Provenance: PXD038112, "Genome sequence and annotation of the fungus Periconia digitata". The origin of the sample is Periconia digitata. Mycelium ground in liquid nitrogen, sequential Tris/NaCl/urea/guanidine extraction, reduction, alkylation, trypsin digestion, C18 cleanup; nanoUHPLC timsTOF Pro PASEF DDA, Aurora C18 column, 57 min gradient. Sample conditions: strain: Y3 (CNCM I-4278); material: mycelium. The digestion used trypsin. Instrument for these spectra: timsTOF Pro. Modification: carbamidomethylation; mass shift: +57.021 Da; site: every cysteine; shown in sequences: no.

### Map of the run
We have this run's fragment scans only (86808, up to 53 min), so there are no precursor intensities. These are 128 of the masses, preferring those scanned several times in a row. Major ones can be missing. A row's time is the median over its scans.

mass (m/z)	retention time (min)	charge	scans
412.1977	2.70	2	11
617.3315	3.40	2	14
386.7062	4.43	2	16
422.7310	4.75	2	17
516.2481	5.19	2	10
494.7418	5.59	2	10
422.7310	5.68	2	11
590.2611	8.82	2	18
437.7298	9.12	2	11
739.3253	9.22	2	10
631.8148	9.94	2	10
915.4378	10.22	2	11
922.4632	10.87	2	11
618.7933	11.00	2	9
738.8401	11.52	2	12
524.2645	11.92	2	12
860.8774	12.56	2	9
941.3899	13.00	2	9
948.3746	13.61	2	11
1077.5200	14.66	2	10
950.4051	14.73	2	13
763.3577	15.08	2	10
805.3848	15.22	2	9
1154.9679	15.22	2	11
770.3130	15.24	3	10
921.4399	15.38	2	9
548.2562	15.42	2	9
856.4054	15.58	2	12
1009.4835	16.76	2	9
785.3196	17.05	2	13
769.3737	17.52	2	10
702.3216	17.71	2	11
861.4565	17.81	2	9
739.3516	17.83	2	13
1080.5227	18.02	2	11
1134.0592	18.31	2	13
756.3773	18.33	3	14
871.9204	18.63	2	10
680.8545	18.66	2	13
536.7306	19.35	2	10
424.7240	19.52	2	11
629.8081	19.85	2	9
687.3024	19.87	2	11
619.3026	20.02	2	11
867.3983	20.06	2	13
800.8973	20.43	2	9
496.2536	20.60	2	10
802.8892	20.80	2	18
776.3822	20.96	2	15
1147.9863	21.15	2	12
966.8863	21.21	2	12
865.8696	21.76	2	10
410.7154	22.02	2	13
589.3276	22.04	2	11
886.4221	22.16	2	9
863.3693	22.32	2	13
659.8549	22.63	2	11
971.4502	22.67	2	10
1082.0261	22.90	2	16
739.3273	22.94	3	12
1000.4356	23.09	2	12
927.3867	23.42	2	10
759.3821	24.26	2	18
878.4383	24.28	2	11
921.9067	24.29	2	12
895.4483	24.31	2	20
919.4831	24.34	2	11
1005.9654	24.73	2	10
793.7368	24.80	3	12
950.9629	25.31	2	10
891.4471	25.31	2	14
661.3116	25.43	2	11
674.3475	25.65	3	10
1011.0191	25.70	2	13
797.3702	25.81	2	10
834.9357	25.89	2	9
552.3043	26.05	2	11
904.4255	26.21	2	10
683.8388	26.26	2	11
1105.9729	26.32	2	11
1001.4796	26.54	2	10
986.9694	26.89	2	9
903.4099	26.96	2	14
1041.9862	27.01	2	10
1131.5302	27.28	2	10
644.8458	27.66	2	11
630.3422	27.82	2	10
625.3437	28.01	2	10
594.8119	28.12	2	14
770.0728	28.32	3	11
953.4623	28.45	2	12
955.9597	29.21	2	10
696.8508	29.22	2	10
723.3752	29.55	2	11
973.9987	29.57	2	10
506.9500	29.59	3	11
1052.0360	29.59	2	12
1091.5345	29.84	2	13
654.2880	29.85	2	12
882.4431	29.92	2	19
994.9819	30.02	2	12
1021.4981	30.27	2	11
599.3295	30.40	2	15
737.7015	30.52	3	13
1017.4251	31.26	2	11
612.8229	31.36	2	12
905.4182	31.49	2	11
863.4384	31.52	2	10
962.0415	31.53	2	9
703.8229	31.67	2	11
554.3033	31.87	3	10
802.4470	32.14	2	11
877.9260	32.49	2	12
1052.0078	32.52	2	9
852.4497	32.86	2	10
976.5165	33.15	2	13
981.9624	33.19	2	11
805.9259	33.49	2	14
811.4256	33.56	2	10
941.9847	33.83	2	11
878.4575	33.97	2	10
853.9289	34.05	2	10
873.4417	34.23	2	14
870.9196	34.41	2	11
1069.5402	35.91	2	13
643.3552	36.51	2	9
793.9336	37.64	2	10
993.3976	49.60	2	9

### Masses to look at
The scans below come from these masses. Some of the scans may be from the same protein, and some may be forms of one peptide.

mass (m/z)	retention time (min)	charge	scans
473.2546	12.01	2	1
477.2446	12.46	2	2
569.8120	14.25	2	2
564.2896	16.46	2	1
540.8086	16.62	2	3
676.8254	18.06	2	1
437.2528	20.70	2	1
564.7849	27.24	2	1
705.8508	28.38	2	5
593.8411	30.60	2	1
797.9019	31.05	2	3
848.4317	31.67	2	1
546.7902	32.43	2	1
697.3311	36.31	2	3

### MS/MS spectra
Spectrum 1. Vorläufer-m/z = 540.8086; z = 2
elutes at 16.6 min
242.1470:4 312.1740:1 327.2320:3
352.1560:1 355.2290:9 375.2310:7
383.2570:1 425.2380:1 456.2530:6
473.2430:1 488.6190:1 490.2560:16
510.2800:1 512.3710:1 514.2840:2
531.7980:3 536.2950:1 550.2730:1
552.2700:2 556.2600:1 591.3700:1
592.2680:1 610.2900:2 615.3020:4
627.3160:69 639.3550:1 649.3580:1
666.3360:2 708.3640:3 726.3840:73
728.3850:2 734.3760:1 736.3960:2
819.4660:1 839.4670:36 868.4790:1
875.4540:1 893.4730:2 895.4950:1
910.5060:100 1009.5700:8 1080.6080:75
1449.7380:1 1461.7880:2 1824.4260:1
Explained peaks:
375.2310 → y3 +LSR
490.2560 → y4 +D
627.3160 → y5 +H
726.3840 → y6 +V
839.4670 → y7 +L
910.5060 → y8 +A
1009.5700 → y9 +V
242.1470 → b3 +AVA
355.2290 → b4 +L
819.4660 → b8
610.2900 → y5-NH3
708.3640 → y6-H2O
893.4730 → y8-NH3
531.7980 → precursor-H2O++
1080.6080 → precursor
352.1560 → internal VHD
Likeliest peptide: AVALVHDLSR
How sure: confident
Protein: Eukaryotic translation initiation factor 3 subunit H (PDIGIT_LOCUS1080, A0A9W4U2Z4)

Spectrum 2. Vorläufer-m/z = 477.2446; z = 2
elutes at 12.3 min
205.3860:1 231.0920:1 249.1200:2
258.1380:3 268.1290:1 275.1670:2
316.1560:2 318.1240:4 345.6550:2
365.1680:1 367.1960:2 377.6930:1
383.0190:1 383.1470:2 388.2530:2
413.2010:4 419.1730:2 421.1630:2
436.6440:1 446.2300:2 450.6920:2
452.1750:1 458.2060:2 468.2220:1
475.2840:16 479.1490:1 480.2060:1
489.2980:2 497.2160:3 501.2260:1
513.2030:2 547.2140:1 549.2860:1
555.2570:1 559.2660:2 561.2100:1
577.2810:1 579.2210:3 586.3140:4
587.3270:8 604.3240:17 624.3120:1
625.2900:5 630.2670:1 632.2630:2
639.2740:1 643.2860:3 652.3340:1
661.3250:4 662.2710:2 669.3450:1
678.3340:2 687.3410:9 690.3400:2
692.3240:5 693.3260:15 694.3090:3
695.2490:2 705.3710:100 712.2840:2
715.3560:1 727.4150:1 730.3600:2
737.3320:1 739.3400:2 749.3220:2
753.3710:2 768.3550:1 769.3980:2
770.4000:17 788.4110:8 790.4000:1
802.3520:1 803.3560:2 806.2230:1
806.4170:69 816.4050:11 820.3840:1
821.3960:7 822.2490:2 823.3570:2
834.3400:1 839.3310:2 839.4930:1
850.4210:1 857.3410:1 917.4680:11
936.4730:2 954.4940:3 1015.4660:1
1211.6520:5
Explained peaks:
275.1670 → y2 +QK
388.2530 → y3 +L
475.2840 → y4 +S
604.3240 → y5 +E
705.3710 → y6 +T
806.4170 → y7 +T
249.1200 → b2 +FT
258.1380 → y2-NH3
586.3140 → y5-H2O
788.4110 → y7-H2O
318.1240 → internal TES
419.1730 → internal TTES
Likeliest peptide: FTTESLQK
How sure: confident
Protein: Eukaryotic translation initiation factor 3 subunit H (PDIGIT_LOCUS1080, A0A9W4U2Z4)

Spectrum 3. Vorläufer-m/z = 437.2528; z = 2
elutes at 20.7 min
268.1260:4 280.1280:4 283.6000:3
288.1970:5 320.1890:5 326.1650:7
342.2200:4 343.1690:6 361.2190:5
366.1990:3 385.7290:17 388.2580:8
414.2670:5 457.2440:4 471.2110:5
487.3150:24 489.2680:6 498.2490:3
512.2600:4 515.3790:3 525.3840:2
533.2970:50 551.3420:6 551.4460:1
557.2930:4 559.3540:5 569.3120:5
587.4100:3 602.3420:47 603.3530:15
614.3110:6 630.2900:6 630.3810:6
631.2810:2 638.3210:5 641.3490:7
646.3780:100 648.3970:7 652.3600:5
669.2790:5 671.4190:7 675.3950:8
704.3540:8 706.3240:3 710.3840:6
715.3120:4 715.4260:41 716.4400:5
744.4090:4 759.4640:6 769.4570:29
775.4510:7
Explained peaks:
388.2580 → y4
487.3150 → y5 +V
602.3420 → y6 +D
715.4260 → y7 +L
557.2930 → b6
614.3110 → b7 +G
Likeliest peptide: GTLDVAGIK
How sure: fairly confident
Protein: Cullin family profile domain-containing protein (PDIGIT_LOCUS14418, A0A9W4XR54)

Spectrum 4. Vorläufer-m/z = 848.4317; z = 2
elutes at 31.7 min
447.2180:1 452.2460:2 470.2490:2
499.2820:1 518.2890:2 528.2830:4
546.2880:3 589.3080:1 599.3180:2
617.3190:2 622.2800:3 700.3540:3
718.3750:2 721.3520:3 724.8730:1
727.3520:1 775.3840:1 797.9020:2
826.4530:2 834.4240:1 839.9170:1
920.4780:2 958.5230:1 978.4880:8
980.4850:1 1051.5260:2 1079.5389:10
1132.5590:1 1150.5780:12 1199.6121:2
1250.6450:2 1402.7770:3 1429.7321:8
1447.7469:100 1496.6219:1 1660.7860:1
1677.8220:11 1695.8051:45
Explained peaks:
622.2800 → y6
721.3520 → y7 +V
834.4240 → y8 +I
978.4880 → y10 +GS
1079.5389 → y11 +T
1150.5780 → y12 +A
1447.7469 → y15 +PTV
797.9020 → y16++ +F
447.2180 → b4
546.2880 → b5 +V
617.3190 → b6 +A
718.3750 → b7 +T
775.3840 → b8 +G
1132.5590 → y12-H2O
1429.7321 → y15-H2O
528.2830 → b5-H2O
599.3180 → b6-H2O
700.3540 → b7-H2O
839.9170 → precursor-NH3++
Likeliest peptide: TFPTVATGSIVGMESAK
How sure: confident
Protein: Eukaryotic translation initiation factor 3 subunit H (PDIGIT_LOCUS1080, A0A9W4U2Z4)

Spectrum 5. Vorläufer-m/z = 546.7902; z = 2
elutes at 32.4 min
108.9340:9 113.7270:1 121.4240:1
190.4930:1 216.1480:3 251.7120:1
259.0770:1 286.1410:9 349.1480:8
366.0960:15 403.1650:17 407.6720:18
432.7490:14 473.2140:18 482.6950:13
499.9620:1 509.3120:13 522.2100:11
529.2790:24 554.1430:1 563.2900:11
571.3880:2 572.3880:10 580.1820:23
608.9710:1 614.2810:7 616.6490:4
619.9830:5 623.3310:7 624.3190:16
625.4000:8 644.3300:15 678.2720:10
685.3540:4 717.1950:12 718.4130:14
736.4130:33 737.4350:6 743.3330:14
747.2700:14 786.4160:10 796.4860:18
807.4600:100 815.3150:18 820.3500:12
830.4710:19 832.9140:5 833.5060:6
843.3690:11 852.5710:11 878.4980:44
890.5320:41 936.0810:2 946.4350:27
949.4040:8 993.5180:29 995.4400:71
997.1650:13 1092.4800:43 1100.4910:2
Explained peaks:
623.3310 → y5
736.4130 → y6 +L
807.4600 → y7 +A
878.4980 → y8 +A
993.5180 → y9 +D
286.1410 → b3 +VDA
718.4130 → y6-H2O
Likeliest peptide: VDAALDTIFK
How sure: tentative
Protein: Cullin family profile domain-containing protein (PDIGIT_LOCUS14418, A0A9W4XR54), if the peptide is right

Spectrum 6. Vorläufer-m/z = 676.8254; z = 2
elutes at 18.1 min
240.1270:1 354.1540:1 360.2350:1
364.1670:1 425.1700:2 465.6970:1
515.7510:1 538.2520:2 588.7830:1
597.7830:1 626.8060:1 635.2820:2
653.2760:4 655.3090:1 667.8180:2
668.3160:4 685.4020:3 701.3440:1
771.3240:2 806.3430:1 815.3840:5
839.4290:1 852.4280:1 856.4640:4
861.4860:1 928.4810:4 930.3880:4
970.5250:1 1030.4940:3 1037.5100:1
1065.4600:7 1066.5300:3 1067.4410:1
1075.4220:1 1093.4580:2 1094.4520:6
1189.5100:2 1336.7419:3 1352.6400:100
Explained peaks:
815.3840 → y6
928.4810 → y7 +I
597.7830 → y9++ +EH
425.1700 → b4
538.2520 → b5 +I
653.2760 → b6 +D
930.3880 → b8 +YN
465.6970 → b8++
1093.4580 → b9 +Y
588.7830 → y9-H2O++
635.2820 → b6-H2O
1075.4220 → b9-H2O
1189.5100 → b10-NH3
667.8180 → precursor-H2O++
668.3160 → precursor-NH3++
1352.6400 → precursor
Likeliest peptide: TGEHIDYNYLK
How sure: confident
Protein: Cullin family profile domain-containing protein (PDIGIT_LOCUS14418, A0A9W4XR54)

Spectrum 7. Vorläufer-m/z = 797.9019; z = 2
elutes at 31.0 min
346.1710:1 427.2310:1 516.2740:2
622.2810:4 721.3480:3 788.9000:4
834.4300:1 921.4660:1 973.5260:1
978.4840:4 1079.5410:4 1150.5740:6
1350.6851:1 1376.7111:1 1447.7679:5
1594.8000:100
Against scan 4, the neutral mass is about 101.06 Da lighter. Shared peaks include that scan's y6, y7, y8, y10, y11 and y12.
Explained peaks:
622.2810 → y6
721.3480 → y7 +V
834.4300 → y8 +I
921.4660 → y9 +S
978.4840 → y10 +G
1079.5410 → y11 +T
1150.5740 → y12 +A
1350.6851 → y14 +TV
346.1710 → b3 +FPT
516.2740 → b5 +VA
973.5260 → b10
427.2310 → b4-H2O
788.9000 → precursor-H2O++
1594.8000 → precursor
Likeliest peptide: FPTVATGSIVGMESAK
How sure: confident
Protein: Eukaryotic translation initiation factor 3 subunit H (PDIGIT_LOCUS1080, A0A9W4U2Z4)

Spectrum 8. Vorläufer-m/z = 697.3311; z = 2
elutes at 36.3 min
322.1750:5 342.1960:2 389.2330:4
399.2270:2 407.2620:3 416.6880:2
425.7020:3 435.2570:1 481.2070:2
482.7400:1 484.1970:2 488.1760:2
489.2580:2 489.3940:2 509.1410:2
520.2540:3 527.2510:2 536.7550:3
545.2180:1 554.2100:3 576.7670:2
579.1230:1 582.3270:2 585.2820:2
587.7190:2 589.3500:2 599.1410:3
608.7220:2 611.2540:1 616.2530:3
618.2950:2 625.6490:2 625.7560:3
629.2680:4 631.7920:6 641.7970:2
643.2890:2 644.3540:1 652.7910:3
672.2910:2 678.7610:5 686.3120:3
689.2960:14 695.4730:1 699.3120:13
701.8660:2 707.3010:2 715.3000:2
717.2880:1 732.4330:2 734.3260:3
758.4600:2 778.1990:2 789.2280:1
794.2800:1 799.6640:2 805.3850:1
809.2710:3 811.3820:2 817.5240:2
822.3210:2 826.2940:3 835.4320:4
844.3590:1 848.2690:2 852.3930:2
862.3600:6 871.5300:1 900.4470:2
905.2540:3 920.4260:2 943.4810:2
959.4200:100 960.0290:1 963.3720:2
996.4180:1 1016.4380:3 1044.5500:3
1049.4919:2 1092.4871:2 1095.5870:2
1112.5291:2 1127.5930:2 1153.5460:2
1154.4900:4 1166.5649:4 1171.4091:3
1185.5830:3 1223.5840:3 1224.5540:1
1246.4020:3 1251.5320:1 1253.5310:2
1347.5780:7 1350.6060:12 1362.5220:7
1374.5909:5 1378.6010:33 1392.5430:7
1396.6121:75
Explained peaks:
489.2580 → y3 +WQR
618.2950 → y4 +E
862.3600 → y6 +ED
959.4200 → y7 +P
536.7550 → y8++ +L
1185.5830 → y9 +L
322.1750 → b3 +[Gln->pyro-Glu]-QPL
435.2570 → b4 +L
844.3590 → y6-H2O
407.2620 → a4
Likeliest peptide: [Gln->pyro-Glu]-QPLLPEDEWQR
How sure: confident
Protein: Eukaryotic translation initiation factor 3 subunit H (PDIGIT_LOCUS1080, A0A9W4U2Z4)

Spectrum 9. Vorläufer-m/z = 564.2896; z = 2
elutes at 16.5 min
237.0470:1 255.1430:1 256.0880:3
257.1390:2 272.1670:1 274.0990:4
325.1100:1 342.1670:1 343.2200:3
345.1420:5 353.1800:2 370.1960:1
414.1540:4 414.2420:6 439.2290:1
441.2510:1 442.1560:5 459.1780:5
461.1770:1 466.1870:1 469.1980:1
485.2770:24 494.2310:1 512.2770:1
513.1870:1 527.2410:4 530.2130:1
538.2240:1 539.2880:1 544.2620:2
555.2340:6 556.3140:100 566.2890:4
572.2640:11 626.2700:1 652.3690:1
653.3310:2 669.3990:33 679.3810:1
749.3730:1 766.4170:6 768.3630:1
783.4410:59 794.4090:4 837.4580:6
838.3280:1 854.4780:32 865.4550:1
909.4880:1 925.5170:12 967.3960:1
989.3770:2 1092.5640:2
Explained peaks:
272.1670 → y2 +PR
414.2420 → y4 +AA
485.2770 → y5 +A
556.3140 → y6 +A
669.3990 → y7 +I
783.4410 → y8 +N
854.4780 → y9 +A
925.5170 → y10 +A
274.0990 → b3 +DSA
345.1420 → b4 +A
459.1780 → b5 +N
572.2640 → b6 +I
255.1430 → y2-NH3
539.2880 → y6-NH3
652.3690 → y7-NH3
766.4170 → y8-NH3
837.4580 → y9-NH3
256.0880 → b3-H2O
442.1560 → b5-NH3
555.2340 → b6-NH3
626.2700 → b7-NH3
Likeliest peptide: DSAANIAAAAPR
How sure: confident
Protein: Eukaryotic translation initiation factor 3 subunit H (PDIGIT_LOCUS1080, A0A9W4U2Z4)

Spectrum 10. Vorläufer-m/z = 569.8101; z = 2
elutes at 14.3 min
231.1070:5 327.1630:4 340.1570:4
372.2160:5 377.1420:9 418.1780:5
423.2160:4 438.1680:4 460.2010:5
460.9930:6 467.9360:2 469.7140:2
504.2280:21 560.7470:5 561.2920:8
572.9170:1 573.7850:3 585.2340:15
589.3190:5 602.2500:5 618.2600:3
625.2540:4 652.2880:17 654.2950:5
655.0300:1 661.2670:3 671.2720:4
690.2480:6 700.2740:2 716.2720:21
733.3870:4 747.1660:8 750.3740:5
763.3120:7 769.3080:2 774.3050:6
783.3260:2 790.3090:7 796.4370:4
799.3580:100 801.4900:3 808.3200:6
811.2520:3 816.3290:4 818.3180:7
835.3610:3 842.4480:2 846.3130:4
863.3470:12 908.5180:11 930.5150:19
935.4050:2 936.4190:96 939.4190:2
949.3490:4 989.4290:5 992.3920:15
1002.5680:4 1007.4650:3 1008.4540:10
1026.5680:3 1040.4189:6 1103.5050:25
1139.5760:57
Explained peaks:
589.3190 → y5
801.4900 → y7 +LV
930.5150 → y8 +E
750.3740 → b7
561.2920 → precursor-NH3++
Likeliest peptide: HAELVAETIR
How sure: fairly confident
Protein: Cullin family profile domain-containing protein (PDIGIT_LOCUS14418, A0A9W4XR54)
Probably mixed in: MAHFNDFEK [z=2] - y6 799.3580, b7 863.3470, y7 936.4190, b8 992.3920, y8 1007.4650

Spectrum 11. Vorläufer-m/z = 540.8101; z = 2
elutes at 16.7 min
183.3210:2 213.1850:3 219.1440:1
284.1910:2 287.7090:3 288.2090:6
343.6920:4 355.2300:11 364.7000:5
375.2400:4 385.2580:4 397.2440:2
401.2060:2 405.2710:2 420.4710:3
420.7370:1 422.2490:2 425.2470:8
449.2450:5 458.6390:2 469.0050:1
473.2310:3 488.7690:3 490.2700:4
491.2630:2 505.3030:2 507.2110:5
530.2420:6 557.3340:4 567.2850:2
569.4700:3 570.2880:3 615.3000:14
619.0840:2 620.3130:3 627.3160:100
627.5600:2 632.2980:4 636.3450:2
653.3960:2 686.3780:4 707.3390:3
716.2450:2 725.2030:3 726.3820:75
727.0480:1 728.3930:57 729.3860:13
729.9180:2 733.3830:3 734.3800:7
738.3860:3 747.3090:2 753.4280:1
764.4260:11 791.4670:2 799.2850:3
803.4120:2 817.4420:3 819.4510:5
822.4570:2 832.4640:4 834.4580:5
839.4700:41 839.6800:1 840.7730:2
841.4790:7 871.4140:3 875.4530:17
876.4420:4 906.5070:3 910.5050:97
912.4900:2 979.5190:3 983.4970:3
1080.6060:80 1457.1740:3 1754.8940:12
The same precursor as scan 1 and at about the same time. Recurring here: that scan's b4, y3, y5, y6, y7 and y8.
Explained peaks:
375.2400 → y3 +LSR
490.2700 → y4 +D
627.3160 → y5 +H
726.3820 → y6 +V
839.4700 → y7 +L
910.5050 → y8 +A
505.3030 → y9++ +V
355.2300 → b4
906.5070 → b9
473.2310 → y4-NH3
822.4570 → y7-NH3
1080.6060 → precursor
Likeliest peptide: AVALVHDLSR
How sure: confident
Protein: Eukaryotic translation initiation factor 3 subunit H (PDIGIT_LOCUS1080, A0A9W4U2Z4)

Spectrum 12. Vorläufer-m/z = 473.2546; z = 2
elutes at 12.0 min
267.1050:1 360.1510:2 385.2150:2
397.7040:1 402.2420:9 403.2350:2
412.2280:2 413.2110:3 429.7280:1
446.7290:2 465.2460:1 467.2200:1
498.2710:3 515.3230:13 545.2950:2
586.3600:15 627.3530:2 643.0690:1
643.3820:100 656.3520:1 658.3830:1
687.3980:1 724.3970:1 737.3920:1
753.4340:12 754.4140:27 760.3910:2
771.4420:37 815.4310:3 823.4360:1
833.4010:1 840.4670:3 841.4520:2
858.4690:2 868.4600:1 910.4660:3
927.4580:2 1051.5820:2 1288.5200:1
Explained peaks:
402.2420 → y3 +NLR
515.3230 → y4 +L
586.3600 → y5 +A
643.3820 → y6 +G
771.4420 → y7 +Q
858.4690 → y8 +S
360.1510 → b4
385.2150 → y3-NH3
754.4140 → y7-NH3
840.4670 → y8-H2O
841.4520 → y8-NH3
Likeliest peptide: SSQGALNLR
How sure: confident
Protein: Eukaryotic translation initiation factor 3 subunit H (PDIGIT_LOCUS1080, A0A9W4U2Z4)

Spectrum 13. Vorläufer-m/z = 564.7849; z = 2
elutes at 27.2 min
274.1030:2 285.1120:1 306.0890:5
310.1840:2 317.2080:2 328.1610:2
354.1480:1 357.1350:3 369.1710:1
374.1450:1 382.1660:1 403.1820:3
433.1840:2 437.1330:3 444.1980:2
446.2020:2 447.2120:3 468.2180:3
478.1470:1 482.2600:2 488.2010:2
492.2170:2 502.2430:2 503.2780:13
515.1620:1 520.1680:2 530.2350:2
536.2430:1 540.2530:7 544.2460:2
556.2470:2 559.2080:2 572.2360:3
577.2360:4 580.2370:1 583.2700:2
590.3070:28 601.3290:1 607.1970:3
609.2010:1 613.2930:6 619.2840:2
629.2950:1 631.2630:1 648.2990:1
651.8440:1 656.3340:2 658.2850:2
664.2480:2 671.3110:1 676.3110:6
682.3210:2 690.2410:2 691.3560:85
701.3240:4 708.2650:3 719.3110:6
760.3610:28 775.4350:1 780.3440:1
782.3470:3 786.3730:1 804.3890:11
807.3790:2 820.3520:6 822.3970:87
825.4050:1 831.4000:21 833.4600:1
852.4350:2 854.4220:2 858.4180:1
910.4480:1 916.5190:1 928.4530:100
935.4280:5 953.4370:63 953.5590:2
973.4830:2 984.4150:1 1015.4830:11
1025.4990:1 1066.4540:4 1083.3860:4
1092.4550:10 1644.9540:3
Explained peaks:
482.2600 → y4
613.2930 → y5 +M
760.3610 → y6 +F
831.4000 → y7 +A
928.4530 → y8 +P
1015.4830 → y9 +S
910.4480 → y8-H2O
619.2840 → internal PAFMTA
Likeliest peptide: LSPAFMTAYK
How sure: fairly confident
Protein: Eukaryotic translation initiation factor 3 subunit H (PDIGIT_LOCUS1080, A0A9W4U2Z4)

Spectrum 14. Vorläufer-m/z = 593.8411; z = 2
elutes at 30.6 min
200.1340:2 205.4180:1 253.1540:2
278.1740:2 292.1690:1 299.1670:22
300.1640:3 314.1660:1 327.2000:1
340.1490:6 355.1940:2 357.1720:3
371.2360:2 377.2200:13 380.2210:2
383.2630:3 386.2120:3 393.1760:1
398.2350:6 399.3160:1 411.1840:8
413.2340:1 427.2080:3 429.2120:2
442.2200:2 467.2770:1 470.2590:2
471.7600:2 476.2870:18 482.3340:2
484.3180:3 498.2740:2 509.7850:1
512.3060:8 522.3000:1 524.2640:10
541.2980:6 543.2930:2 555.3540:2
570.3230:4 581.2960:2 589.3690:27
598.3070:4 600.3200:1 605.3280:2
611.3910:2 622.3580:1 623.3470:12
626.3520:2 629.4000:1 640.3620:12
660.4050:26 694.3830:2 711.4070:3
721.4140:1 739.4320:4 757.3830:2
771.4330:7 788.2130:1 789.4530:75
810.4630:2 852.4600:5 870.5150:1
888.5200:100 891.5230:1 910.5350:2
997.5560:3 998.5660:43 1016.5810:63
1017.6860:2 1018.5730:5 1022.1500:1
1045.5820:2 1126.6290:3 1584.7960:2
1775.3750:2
Explained peaks:
377.2200 → y3 +VMK
476.2870 → y4 +V
589.3690 → y5 +L
660.4050 → y6 +A
789.4530 → y7 +E
888.5200 → y8 +V
1016.5810 → y9 +Q
299.1670 → b3 +AVQ
398.2350 → b4 +V
598.3070 → b6 +EA
711.4070 → b7 +L
810.4630 → b8 +V
771.4330 → y7-H2O
870.5150 → y8-H2O
998.5660 → y9-H2O
380.2210 → b4-H2O
581.2960 → b6-NH3
694.3830 → b7-NH3
891.5230 → b9-H2O
570.3230 → a6
327.2000 → internal VQV
357.1720 → internal QVE
383.2630 → internal ALVV
413.2340 → internal VEAL
Likeliest peptide: AVQVEALVVMK
How sure: confident
Protein: Eukaryotic translation initiation factor 3 subunit H (PDIGIT_LOCUS1080, A0A9W4U2Z4)

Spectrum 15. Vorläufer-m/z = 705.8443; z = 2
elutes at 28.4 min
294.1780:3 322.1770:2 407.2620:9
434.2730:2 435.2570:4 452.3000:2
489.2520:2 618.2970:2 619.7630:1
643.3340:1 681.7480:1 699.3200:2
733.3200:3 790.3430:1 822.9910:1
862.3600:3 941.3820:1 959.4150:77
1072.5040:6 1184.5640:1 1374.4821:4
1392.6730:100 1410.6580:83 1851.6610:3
Relative to scan 8, the neutral mass is about 17.03 Da heavier. The peaks in common include scan 8's y3, y4, y6 and y7.
Explained peaks:
489.2520 → y3 +WQR
618.2970 → y4 +E
733.3200 → y5 +D
862.3600 → y6 +E
959.4150 → y7 +P
1072.5040 → y8 +L
322.1770 → b3-NH3
434.2730 → b4-H2O
435.2570 → b4-NH3
Likeliest peptide: QPLLPEDEWQR
How sure: confident
Protein: Eukaryotic translation initiation factor 3 subunit H (PDIGIT_LOCUS1080, A0A9W4U2Z4)

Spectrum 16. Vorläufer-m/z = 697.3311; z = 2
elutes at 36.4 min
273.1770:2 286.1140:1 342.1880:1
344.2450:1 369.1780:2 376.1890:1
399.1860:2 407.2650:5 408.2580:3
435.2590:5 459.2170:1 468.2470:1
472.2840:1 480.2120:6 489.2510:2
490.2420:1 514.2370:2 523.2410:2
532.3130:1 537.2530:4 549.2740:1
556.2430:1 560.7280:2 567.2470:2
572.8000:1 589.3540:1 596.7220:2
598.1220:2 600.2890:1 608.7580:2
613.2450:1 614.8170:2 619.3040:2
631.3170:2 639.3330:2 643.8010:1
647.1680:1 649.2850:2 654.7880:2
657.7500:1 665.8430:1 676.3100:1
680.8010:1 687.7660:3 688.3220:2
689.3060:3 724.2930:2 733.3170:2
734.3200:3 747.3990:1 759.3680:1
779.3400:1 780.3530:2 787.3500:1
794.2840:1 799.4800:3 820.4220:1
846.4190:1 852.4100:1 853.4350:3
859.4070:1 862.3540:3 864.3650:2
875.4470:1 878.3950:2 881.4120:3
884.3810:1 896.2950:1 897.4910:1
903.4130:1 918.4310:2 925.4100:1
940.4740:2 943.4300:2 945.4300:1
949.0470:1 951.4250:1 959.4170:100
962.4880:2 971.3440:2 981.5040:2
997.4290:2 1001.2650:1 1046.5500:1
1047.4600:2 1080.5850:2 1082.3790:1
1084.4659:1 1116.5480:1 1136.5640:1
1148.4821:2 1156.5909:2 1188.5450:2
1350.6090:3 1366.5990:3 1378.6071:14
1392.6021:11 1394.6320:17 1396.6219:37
Same precursor as scan 8 and at about the same time. Shared peaks include that scan's b4, y3, y6 and y7.
Explained peaks:
489.2510 → y3 +WQR
733.3170 → y5 +DE
862.3540 → y6 +E
959.4170 → y7 +P
480.2120 → y7++
435.2590 → b4
532.3130 → b5 +P
600.2890 → y4-H2O
759.3680 → b7-NH3
407.2650 → a4
688.3220 → precursor-H2O++
Likeliest peptide: [Gln->pyro-Glu]-QPLLPEDEWQR
How sure: fairly confident
Protein: Eukaryotic translation initiation factor 3 subunit H (PDIGIT_LOCUS1080, A0A9W4U2Z4)

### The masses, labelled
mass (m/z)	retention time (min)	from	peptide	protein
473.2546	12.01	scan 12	SSQGALNLR	Eukaryotic translation initiation factor 3 subunit H (A0A9W4U2Z4)
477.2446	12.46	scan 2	FTTESLQK	Eukaryotic translation initiation factor 3 subunit H (A0A9W4U2Z4)
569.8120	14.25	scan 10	HAELVAETIR	Cullin family profile domain-containing protein (A0A9W4XR54)
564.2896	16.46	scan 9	DSAANIAAAAPR	Eukaryotic translation initiation factor 3 subunit H (A0A9W4U2Z4)
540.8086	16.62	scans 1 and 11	AVALVHDLSR	Eukaryotic translation initiation factor 3 subunit H (A0A9W4U2Z4)
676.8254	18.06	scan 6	TGEHIDYNYLK	Cullin family profile domain-containing protein (A0A9W4XR54)
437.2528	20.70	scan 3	GTLDVAGIK	Cullin family profile domain-containing protein (A0A9W4XR54)
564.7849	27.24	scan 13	LSPAFMTAYK	Eukaryotic translation initiation factor 3 subunit H (A0A9W4U2Z4)
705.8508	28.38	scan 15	QPLLPEDEWQR	Eukaryotic translation initiation factor 3 subunit H (A0A9W4U2Z4)
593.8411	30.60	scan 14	AVQVEALVVMK	Eukaryotic translation initiation factor 3 subunit H (A0A9W4U2Z4)
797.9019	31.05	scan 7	FPTVATGSIVGMESAK	Eukaryotic translation initiation factor 3 subunit H (A0A9W4U2Z4)
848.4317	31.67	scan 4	TFPTVATGSIVGMESAK	Eukaryotic translation initiation factor 3 subunit H (A0A9W4U2Z4)
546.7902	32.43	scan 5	VDAALDTIFK (uncertain)	Cullin family profile domain-containing protein (A0A9W4XR54), if the peptide is right
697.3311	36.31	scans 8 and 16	[Gln->pyro-Glu]-QPLLPEDEWQR	Eukaryotic translation initiation factor 3 subunit H (A0A9W4U2Z4)

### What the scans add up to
- Scans 1, 2, 4, 7, 8, 9, 11, 12, 13, 14, 15 and 16: 9 peptides of Eukaryotic translation initiation factor 3 subunit H (PDIGIT_LOCUS1080, A0A9W4U2Z4). These scans cover residues 12-22, 30-46, 74-85, 141-159, 163-172, 176-183 and 310-320 of its 369 residues.
- Scans 3, 6 and 10: 3 peptides of Cullin family profile domain-containing protein (PDIGIT_LOCUS14418, A0A9W4XR54). These scans cover residues 735-745, 843-852 and 858-866 of its 890 residues. Scan 5 may belong here too.